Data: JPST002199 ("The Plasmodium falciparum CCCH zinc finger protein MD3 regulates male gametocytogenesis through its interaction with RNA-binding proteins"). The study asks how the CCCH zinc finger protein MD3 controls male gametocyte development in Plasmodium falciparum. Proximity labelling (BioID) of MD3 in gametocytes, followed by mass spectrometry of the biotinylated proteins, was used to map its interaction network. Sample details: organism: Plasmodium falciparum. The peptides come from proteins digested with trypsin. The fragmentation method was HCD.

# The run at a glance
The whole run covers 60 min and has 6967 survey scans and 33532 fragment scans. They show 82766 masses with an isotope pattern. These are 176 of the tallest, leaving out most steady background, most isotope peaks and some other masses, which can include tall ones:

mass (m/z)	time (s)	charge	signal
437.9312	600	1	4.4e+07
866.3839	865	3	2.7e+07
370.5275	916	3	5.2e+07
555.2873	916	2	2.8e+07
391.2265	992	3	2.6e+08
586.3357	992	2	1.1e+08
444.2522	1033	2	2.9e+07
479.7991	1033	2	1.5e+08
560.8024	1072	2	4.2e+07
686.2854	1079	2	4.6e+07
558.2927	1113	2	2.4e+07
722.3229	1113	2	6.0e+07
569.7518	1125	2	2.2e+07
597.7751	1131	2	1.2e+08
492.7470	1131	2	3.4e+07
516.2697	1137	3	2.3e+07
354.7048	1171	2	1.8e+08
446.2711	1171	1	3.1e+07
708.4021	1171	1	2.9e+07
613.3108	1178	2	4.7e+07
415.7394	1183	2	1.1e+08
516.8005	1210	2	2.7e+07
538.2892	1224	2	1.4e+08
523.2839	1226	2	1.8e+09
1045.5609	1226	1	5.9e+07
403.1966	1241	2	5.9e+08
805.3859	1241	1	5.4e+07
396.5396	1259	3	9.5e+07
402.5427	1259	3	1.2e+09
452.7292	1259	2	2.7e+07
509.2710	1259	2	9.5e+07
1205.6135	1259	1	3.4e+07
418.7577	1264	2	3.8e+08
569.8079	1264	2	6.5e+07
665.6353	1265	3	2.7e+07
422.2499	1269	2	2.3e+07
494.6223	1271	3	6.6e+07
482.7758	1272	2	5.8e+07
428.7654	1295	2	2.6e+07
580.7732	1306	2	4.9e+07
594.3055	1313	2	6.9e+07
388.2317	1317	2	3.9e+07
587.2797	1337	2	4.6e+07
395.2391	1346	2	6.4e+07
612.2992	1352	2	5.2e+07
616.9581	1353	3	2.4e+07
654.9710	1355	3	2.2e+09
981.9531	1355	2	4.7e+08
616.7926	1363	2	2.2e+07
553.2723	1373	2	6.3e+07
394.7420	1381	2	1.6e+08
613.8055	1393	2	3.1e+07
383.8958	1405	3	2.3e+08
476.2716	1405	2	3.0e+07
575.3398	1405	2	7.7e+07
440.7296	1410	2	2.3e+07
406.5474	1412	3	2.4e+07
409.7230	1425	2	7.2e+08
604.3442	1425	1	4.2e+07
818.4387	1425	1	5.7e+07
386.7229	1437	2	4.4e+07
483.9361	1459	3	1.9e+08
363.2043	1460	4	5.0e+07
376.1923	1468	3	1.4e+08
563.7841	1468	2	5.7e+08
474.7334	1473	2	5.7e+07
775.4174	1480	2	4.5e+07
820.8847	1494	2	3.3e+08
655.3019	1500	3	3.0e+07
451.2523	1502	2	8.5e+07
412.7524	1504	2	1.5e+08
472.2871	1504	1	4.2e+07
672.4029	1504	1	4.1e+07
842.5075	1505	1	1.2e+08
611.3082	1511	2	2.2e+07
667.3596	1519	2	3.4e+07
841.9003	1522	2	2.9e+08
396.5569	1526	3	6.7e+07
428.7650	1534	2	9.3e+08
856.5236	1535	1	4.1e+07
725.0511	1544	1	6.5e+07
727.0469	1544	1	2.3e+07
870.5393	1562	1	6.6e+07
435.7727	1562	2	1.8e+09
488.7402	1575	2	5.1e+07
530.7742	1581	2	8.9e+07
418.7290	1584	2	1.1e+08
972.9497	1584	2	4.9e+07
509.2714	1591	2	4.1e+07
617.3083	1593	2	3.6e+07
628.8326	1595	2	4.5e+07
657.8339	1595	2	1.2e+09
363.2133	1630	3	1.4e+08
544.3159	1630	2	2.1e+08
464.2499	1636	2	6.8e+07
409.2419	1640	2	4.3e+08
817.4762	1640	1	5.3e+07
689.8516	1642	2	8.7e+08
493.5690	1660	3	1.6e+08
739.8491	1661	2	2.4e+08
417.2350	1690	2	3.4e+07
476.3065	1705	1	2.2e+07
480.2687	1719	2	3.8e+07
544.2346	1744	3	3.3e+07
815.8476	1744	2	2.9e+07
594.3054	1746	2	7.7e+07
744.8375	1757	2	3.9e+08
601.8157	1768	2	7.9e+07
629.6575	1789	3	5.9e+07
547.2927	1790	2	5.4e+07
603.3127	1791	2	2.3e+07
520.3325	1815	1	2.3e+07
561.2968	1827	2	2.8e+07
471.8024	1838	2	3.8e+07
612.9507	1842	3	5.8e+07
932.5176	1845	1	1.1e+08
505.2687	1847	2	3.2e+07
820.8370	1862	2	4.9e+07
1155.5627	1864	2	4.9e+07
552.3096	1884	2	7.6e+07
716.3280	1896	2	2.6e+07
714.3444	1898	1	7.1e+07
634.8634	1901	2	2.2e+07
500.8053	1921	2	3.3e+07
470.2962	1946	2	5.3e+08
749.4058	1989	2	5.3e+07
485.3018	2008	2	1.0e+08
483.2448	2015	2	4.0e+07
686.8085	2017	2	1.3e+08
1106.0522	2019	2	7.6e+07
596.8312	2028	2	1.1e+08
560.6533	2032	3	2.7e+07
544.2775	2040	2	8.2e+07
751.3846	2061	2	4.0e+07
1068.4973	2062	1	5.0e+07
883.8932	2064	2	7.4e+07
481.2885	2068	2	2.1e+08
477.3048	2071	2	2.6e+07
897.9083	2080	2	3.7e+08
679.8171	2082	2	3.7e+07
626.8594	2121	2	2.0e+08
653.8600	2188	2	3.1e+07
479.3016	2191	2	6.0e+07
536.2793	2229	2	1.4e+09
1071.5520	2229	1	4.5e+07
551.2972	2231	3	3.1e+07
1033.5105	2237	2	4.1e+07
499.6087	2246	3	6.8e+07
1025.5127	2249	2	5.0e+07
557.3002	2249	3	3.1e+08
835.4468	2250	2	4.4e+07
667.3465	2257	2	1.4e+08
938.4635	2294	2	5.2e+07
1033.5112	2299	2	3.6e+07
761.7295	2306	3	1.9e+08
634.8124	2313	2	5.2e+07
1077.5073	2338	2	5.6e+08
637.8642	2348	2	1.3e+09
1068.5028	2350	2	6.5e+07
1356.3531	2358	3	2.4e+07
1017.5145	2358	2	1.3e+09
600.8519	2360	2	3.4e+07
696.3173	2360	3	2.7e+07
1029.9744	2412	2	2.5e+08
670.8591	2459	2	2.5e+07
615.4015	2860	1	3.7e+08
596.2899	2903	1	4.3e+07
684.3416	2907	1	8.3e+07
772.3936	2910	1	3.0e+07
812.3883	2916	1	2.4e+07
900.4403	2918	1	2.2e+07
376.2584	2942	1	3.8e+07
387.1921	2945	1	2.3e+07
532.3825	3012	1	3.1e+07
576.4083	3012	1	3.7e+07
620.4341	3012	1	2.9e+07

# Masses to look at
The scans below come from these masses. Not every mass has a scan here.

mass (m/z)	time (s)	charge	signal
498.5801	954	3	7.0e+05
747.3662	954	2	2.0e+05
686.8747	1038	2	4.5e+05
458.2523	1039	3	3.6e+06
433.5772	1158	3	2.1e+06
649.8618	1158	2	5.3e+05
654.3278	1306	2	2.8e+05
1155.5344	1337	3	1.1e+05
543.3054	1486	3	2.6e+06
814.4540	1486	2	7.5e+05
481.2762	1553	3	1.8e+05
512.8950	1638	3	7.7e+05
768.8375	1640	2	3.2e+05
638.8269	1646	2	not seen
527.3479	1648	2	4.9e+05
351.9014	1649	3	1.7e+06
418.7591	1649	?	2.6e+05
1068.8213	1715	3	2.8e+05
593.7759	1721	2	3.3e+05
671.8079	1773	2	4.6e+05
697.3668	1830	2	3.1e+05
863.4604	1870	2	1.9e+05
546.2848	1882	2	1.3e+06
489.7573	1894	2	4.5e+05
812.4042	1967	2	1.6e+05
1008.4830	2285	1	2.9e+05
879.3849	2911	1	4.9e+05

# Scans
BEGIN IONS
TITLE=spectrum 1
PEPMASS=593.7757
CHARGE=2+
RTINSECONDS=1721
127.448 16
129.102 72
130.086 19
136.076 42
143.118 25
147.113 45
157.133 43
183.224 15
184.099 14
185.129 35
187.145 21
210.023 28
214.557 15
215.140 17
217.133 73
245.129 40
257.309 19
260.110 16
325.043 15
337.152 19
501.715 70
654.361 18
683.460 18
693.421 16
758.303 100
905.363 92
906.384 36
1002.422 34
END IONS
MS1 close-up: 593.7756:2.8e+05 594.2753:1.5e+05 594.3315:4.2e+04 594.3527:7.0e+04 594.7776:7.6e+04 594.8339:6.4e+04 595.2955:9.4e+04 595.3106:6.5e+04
Rank 1: IAPFYEECSK (very high)
Peak labels: y1-18 = 129.102, y1-17 = 130.086, immonium Y = 136.076, y1 = 147.113, a2 = 157.133, b2 = 185.129, internal PF-28 = 217.133, internal PF = 245.129, y3 = 337.152, y8^2+ = 501.715, y6 = 758.303, y7 = 905.363, y8 = 1002.422

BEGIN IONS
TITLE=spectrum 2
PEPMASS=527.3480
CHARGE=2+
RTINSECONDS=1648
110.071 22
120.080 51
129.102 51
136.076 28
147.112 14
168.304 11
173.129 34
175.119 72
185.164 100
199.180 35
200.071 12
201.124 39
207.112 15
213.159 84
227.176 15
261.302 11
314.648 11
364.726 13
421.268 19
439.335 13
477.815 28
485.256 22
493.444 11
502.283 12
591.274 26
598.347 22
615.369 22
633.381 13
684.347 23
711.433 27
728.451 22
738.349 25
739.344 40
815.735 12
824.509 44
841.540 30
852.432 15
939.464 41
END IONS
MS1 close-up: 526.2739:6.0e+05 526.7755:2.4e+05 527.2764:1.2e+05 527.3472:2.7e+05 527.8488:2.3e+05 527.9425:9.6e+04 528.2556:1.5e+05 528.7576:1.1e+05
Rank 1: VIIILNGRR (very high)
Peak labels: y1 = 175.119, a2 = 185.164, internal II-28 = 199.180, b2 = 213.159, internal II = 227.176, y6^2+ = 364.726, y7^2+ = 421.268, b4 = 439.335, y8^2+ = 477.815, y4-17 = 485.256, y4 = 502.283, y5-17 = 598.347, y5 = 615.369, y6-17 = 711.433, y6 = 728.451, y7-17 = 824.509, y7 = 841.540

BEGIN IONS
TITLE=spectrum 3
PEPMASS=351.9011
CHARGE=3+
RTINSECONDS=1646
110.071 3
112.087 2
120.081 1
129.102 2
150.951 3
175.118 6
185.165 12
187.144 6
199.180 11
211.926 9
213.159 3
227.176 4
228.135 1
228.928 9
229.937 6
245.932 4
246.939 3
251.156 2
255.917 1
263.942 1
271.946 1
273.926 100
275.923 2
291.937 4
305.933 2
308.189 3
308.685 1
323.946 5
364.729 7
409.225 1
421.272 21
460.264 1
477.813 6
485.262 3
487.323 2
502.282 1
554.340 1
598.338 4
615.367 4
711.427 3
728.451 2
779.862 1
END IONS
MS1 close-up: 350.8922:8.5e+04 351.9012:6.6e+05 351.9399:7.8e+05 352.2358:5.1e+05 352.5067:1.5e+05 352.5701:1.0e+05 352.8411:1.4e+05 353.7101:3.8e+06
The same neutral mass as scan 2, in a different charge state and at about the same time. Shared peaks include that scan's b2, y1, y4, y5, y6, y6^2+, y7^2+ and y8^2+.
Rank 1: VIIILNGRR (very high)
Peak labels: immonium R-17 = 112.087, y1 = 175.118, a2 = 185.165, b2 = 213.159, y5^2+ = 308.189, y6^2+ = 364.729, y7^2+ = 421.272, y8^2+ = 477.813, y4-17 = 485.262, y4 = 502.282, y5-17 = 598.338, y5 = 615.367, y6-17 = 711.427, y6 = 728.451

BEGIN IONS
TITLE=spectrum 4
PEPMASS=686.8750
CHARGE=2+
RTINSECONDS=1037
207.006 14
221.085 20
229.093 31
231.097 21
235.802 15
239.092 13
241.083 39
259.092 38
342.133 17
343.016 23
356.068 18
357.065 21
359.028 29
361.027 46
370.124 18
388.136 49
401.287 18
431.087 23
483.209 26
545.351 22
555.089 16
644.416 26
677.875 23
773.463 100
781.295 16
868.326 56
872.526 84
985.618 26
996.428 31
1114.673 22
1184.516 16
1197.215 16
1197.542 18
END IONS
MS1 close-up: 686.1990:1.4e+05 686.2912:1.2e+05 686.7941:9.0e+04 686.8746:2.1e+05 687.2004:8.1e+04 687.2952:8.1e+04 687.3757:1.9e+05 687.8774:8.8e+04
Rank 1: EEELVEVNKRK (very high)
Peak labels: a2 = 231.097, b2-18 = 241.083, b2 = 259.092, b3-18 = 370.124, b3 = 388.136, b4-18 = 483.209, y4 = 545.351, y5 = 644.416, precursor-18^2+ = 677.875, y6 = 773.463, y7 = 872.526, y8 = 985.618, y9 = 1114.673

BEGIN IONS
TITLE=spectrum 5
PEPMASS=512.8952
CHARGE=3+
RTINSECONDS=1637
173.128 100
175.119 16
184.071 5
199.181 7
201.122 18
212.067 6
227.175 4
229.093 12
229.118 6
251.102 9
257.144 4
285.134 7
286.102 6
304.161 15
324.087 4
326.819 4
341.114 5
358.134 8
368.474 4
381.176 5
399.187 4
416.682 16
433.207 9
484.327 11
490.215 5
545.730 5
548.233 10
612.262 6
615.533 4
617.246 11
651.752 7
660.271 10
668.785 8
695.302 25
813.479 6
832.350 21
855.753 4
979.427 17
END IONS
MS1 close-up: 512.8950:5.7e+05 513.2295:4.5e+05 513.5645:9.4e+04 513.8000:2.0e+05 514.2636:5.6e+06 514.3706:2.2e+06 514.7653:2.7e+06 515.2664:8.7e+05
Rank 1: SLNNEFHFDEER (very high)
Peak labels: a2 = 173.128, y1 = 175.119, b2 = 201.122, internal NN = 229.093, internal FH = 285.134, y2 = 304.161, internal NNE = 358.134, y6^2+ = 416.682, y3 = 433.207, y7^2+ = 490.215, y8-18^2+ = 545.730, y4 = 548.233, y10-17^2+ = 660.271, y10^2+ = 668.785, y5 = 695.302, y6 = 832.350, y7 = 979.427

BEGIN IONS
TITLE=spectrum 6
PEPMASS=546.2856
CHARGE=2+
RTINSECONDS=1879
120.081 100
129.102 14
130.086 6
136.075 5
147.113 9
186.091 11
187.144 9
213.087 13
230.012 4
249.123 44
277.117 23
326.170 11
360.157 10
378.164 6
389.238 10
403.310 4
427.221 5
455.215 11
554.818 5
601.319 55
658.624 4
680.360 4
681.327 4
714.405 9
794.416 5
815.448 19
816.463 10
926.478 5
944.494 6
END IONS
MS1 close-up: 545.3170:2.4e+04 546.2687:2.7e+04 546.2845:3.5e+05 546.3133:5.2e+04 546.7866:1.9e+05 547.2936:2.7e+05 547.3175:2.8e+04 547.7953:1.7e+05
Rank 1: FETLPDLEK (very high)
Peak labels: immonium F = 120.081, y1-18 = 129.102, y1-17 = 130.086, y1 = 147.113, internal PD = 213.087, a2 = 249.123, b2 = 277.117, internal LPD = 326.170, b3-18 = 360.157, b3 = 378.164, y3 = 389.238, internal TLPD = 427.221, internal PDLE = 455.215, y5 = 601.319, y6 = 714.405, y7 = 815.448, y8-18 = 926.478, y8 = 944.494

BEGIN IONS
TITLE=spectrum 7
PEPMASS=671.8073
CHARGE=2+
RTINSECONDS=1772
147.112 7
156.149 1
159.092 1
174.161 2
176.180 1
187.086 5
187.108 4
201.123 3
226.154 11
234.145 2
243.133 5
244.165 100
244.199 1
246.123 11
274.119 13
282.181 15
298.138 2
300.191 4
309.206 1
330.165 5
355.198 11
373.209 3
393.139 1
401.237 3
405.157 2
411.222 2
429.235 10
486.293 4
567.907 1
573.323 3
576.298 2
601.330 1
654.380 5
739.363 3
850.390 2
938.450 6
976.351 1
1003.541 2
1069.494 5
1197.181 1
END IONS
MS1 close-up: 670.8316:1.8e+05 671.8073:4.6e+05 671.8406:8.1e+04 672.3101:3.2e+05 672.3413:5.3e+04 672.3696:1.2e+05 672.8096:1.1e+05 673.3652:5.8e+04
Rank 1: SWMAQYNDLSK (very high)
Peak labels: y1 = 147.112, immonium W = 159.092, y2 = 234.145, a2 = 246.123, b2 = 274.119, internal YND = 393.139, b3 = 405.157, y5 = 576.298, y6 = 739.363, y7-17 = 850.390, y8 = 938.450, y9 = 1069.494

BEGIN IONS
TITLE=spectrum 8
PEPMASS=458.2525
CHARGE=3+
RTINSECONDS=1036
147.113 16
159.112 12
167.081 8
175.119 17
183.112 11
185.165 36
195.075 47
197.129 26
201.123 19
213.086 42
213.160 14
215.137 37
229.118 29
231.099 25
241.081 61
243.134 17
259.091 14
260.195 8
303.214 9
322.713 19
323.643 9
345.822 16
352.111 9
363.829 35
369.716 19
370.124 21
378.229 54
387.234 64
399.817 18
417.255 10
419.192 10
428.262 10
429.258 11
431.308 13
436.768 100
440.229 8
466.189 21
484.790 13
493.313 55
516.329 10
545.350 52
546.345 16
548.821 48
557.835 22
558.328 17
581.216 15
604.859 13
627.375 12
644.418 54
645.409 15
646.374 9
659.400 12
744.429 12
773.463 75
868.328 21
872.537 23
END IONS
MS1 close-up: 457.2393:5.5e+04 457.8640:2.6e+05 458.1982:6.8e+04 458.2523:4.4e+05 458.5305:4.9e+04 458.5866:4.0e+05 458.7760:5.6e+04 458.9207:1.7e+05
The same neutral mass as scan 4, in a different charge state and at about the same time. The peaks in common include scan 4's b2, y4, y5, y6 and y7.
Rank 1: EEELVEVNKRK (very high)
Peak labels: y1 = 147.113, internal LV-28 = 185.165, internal VE-28 = 201.123, internal LV = 213.160, internal EL-28 = 215.137, internal VE = 229.118, a2 = 231.099, b2-18 = 241.081, internal EL = 243.134, b2 = 259.091, y2 = 303.214, y5^2+ = 322.713, b3-18 = 370.124, y6-18^2+ = 378.229, y6^2+ = 387.234, y7-17^2+ = 428.262, y3 = 431.308, y7^2+ = 436.768, y8-17^2+ = 484.790, y8^2+ = 493.313, y4 = 545.350, y9-18^2+ = 548.821, y9^2+ = 557.835, y5 = 644.418, y6 = 773.463, y7 = 872.537

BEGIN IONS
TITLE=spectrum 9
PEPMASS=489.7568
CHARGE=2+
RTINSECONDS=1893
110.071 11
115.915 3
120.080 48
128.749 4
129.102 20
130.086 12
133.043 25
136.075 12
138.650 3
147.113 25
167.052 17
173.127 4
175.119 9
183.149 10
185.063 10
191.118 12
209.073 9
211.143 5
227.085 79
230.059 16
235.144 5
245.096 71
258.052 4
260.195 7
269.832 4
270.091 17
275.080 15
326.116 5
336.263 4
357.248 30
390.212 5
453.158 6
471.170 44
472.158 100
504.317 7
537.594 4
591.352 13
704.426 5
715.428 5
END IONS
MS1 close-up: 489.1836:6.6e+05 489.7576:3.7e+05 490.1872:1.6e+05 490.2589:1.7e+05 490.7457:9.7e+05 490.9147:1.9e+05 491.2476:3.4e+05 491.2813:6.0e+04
Rank 1: C(+57.02)NISFPIK (very high)
Peak labels: immonium F = 120.080, y1-18 = 129.102, y1-17 = 130.086, a1 = 133.043, y1 = 147.113, b2-17 = 258.052, y2 = 260.195, b2 = 275.080, y3 = 357.248, y4 = 504.317, y5 = 591.352, y6 = 704.426

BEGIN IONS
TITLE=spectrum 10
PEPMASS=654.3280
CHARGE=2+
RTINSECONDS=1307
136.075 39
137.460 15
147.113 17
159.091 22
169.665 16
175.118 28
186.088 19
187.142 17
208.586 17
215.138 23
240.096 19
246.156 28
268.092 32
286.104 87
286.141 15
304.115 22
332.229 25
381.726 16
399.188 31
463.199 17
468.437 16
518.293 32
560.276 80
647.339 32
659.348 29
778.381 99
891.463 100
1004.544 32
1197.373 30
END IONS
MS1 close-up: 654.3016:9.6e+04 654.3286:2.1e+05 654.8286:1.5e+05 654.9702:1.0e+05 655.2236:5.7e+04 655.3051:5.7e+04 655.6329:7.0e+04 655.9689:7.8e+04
Rank 1: DSTLIMEGEGKK (very high)
Peak labels: y1 = 147.113, internal TL-28 = 187.142, internal TL = 215.138, b3-18 = 286.104, b3 = 304.115, y3 = 332.229, b4-18 = 399.188, y5 = 518.293, y6 = 647.339, y7 = 778.381, y8 = 891.463, y9 = 1004.544

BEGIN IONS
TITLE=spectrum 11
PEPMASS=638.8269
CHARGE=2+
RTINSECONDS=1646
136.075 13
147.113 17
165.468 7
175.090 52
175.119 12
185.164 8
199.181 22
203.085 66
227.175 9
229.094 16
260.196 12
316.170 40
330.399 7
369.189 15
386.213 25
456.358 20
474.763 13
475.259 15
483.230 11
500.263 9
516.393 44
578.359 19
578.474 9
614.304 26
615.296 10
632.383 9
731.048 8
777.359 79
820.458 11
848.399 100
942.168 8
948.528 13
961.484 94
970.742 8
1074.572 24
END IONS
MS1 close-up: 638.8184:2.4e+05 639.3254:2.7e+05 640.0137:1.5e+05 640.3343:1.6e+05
Rank 1: AMILAYNNPNR (very high)
Peak labels: immonium Y = 136.075, a2 = 175.090, y1 = 175.119, internal IL-28 = 199.181, b2 = 203.085, internal IL = 227.175, internal NN = 229.094, b3 = 316.170, y3-17 = 369.189, y3 = 386.213, y4-17 = 483.230, y4 = 500.263, y5 = 614.304, y6 = 777.359, y7 = 848.399, y8 = 961.484, y9 = 1074.572

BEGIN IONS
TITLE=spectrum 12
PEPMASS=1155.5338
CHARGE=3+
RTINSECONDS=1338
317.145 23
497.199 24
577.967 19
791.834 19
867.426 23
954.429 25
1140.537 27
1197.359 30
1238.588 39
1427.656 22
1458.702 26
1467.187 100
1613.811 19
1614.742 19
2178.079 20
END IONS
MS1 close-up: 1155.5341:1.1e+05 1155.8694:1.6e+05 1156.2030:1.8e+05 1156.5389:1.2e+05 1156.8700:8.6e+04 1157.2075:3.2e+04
Rank 1: STGASQPGSSEPSNPVSSGHSVSTVSVSQTSTSSEK (low)
Peak labels: b4 = 317.145, y17-17^2+ = 867.426, y9 = 954.429, y11 = 1140.537, y25^2+ = 1238.588, y30^2+ = 1467.187, y16 = 1613.811, y22 = 2178.079

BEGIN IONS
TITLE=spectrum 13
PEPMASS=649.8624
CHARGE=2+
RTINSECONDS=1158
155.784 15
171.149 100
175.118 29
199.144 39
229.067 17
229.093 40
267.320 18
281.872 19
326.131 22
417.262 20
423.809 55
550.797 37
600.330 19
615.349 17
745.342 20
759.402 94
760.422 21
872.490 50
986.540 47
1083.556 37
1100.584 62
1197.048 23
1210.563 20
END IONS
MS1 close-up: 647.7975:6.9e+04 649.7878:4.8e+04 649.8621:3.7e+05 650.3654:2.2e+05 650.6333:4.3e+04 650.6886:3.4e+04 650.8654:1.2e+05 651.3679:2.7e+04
Rank 1: VVNNLNIDNKR (very high)
Peak labels: a2 = 171.149, y1 = 175.118, b2 = 199.144, internal NN = 229.093, y3 = 417.262, y9^2+ = 550.797, y10^2+ = 600.330, y6 = 759.402, y7 = 872.490, y8 = 986.540, y9-17 = 1083.556, y9 = 1100.584

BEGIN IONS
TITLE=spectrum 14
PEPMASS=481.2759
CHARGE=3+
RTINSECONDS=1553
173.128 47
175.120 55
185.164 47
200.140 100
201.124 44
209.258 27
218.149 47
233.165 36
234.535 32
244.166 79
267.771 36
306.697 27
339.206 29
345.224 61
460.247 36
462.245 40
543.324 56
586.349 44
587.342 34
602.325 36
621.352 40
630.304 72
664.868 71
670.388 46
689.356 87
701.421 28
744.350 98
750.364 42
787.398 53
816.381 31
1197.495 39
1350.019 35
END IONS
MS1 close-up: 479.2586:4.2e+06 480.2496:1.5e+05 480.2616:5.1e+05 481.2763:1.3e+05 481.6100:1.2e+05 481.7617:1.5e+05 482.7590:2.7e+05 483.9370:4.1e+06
Rank 1: LSSRVPISAADVAR (very high)
Peak labels: a2 = 173.128, y1 = 175.120, b2 = 201.124, y3 = 345.224, y4 = 460.247, b5 = 543.324, y6 = 602.325, y12^2+ = 621.352, y13^2+ = 664.868, y7 = 689.356

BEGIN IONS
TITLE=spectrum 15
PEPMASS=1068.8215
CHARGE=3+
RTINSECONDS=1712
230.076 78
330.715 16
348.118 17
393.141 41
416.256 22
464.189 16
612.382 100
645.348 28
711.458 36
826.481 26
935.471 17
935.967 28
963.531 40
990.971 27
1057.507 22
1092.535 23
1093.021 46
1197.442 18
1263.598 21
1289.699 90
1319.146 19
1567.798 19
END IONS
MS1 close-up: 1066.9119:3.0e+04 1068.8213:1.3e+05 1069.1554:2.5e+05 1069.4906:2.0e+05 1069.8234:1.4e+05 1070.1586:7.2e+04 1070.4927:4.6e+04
Rank 1: DNYASEQNVADQSTDNYPTQHDVPVQLR (high)
Peak labels: b2 = 230.076, b3 = 393.141, y3 = 416.256, y5 = 612.382, y11^2+ = 645.348, y6 = 711.458, y7 = 826.481, y16^2+ = 935.471, y16^2+ isotope = 935.967, y8 = 963.531, y17-17^2+ = 990.971, y19^2+ = 1092.535, y11 = 1289.699

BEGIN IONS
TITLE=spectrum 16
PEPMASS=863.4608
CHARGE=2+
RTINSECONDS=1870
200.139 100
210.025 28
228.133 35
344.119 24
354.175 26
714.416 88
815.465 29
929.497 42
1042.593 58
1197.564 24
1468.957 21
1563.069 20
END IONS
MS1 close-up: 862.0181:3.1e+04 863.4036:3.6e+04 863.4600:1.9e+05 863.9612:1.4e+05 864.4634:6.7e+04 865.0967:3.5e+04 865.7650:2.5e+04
Rank 1: NINNDLLNTPQQITK (high)
Peak labels: a2 = 200.139, b2 = 228.133, internal NND = 344.119, internal PQQ = 354.175, y6 = 714.416, y7 = 815.465, y8 = 929.497, y9 = 1042.593

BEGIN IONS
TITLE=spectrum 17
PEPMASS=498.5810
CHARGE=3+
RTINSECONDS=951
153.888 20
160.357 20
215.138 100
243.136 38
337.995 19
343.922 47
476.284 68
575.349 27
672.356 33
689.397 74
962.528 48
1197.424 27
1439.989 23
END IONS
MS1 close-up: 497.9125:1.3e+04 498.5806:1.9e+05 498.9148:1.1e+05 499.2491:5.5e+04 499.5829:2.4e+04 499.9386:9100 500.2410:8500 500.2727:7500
Rank 1: LEEC(+57.02)SSVNVSNKK (high)
Peak labels: a2 = 215.138, b2 = 243.136, y4 = 476.284, y5 = 575.349, y6 = 689.397, y9 = 962.528

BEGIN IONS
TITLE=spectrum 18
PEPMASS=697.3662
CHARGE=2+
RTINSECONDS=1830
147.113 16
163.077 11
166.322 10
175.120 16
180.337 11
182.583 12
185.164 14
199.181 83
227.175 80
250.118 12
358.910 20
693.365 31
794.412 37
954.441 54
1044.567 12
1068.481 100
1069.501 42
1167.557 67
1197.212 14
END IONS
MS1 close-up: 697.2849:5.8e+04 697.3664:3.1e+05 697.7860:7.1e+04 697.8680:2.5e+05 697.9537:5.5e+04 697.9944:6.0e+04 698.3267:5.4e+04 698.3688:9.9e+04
Rank 1: ILVNC(+57.02)TNSGFIR (very high)
Peak labels: y1 = 175.120, a2 = 199.181, b2 = 227.175, y6 = 693.365, y7 = 794.412, y8 = 954.441, y9 = 1068.481, y10 = 1167.557

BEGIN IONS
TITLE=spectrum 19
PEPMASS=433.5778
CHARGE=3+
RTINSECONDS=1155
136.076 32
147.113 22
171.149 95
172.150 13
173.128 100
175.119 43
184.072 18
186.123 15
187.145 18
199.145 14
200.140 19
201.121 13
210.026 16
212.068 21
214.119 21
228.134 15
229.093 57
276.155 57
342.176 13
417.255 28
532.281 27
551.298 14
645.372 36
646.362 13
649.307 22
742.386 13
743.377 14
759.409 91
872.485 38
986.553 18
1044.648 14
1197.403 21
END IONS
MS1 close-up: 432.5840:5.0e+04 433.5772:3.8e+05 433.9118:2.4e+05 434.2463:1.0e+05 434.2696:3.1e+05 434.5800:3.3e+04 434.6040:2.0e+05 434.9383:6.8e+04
The same neutral mass as scan 13, at another charge and at about the same time. Recurring here: scan 13's b2, y1, y3, y6, y7 and y8.
Rank 1: VVNNLNIDNKR (very high)
Peak labels: a2 = 171.149, a2 isotope = 172.150, y1 = 175.119, internal VN-28 = 186.123, b2 = 199.145, internal NL-28 = 200.140, internal VN = 214.119, internal NL = 228.134, internal NN = 229.093, internal NNL = 342.176, y3 = 417.255, y4 = 532.281, y5 = 645.372, y6-17 = 742.386, y6 = 759.409, y7 = 872.485, y8 = 986.553

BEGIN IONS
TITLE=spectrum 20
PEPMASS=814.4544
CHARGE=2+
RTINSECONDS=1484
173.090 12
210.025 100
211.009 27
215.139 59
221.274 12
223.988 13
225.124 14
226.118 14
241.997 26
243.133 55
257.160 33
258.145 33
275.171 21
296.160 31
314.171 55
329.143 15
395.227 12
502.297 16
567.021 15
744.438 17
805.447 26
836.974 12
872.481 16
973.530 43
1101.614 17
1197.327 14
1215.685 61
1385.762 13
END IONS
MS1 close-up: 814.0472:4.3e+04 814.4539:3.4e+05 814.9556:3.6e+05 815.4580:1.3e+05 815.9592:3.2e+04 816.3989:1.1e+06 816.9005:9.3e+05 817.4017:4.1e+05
Rank 1: ELAVNKTQLENIQK (very high)
Peak labels: a2 = 215.139, b2-18 = 225.124, b2 = 243.133, y2-18 = 257.160, y2-17 = 258.145, y2 = 275.171, b3-18 = 296.160, b3 = 314.171, b4-18 = 395.227, y4 = 502.297, precursor-18^2+ = 805.447, y7 = 872.481, y8 = 973.530, y9 = 1101.614, y12 = 1385.762

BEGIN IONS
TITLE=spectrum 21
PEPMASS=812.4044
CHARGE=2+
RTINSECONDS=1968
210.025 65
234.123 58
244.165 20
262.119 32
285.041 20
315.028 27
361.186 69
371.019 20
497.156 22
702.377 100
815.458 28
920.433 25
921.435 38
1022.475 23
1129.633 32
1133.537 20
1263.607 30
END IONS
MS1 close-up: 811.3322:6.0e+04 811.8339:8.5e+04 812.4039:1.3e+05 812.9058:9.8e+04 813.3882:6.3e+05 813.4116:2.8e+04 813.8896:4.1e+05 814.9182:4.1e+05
Rank 1: NFVIQADSYDINPK (high)
Peak labels: a2 = 234.123, y2 = 244.165, b2 = 262.119, b3 = 361.186, y9 = 1022.475, y11 = 1263.607

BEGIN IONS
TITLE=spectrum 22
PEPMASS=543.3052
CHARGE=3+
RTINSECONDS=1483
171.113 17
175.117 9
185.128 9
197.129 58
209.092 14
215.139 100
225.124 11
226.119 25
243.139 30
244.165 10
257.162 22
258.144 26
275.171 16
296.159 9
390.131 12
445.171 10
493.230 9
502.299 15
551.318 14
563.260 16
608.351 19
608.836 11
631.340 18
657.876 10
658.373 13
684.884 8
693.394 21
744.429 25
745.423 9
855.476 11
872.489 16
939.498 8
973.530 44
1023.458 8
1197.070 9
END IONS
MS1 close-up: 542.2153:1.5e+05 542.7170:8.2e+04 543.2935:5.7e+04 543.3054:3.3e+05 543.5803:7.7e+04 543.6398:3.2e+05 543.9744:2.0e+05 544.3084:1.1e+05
Same neutral mass as scan 20, at another charge and at about the same time. Recurring here: scan 20's b2, y2, y4, y7 and y8.
Rank 1: ELAVNKTQLENIQK (very high)
Peak labels: internal AV = 171.113, internal LA = 185.128, a2 = 215.139, b2-18 = 225.124, b2 = 243.139, y2-18 = 257.162, y2-17 = 258.144, y2 = 275.171, b3-18 = 296.159, y4 = 502.299, y9^2+ = 551.318, y5 = 631.340, y11^2+ = 657.876, y11^2+ isotope = 658.373, y12-17^2+ = 684.884, y12^2+ = 693.394, y6 = 744.429, y7 = 872.489, y8 = 973.530

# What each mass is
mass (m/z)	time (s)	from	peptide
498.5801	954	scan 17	LEEC(+57.02)SSVNVSNKK
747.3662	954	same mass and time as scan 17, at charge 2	LEEC(+57.02)SSVNVSNKK
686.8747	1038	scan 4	EEELVEVNKRK
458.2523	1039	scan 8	EEELVEVNKRK
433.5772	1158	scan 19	VVNNLNIDNKR
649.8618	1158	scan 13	VVNNLNIDNKR
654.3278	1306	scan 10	DSTLIMEGEGKK
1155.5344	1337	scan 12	STGASQPGSSEPSNPVSSGHSVSTVSVSQTSTSSEK (uncertain)
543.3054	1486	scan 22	ELAVNKTQLENIQK
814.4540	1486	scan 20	ELAVNKTQLENIQK
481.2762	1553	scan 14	LSSRVPISAADVAR
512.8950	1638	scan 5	SLNNEFHFDEER
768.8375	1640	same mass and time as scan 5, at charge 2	SLNNEFHFDEER
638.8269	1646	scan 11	AMILAYNNPNR
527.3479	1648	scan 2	VIIILNGRR
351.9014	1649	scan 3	VIIILNGRR
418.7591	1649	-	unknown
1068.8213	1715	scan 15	DNYASEQNVADQSTDNYPTQHDVPVQLR
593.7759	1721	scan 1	IAPFYEECSK
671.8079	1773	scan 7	SWMAQYNDLSK
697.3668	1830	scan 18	ILVNC(+57.02)TNSGFIR
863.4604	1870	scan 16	NINNDLLNTPQQITK
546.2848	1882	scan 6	FETLPDLEK
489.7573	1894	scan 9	C(+57.02)NISFPIK
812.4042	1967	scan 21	NFVIQADSYDINPK
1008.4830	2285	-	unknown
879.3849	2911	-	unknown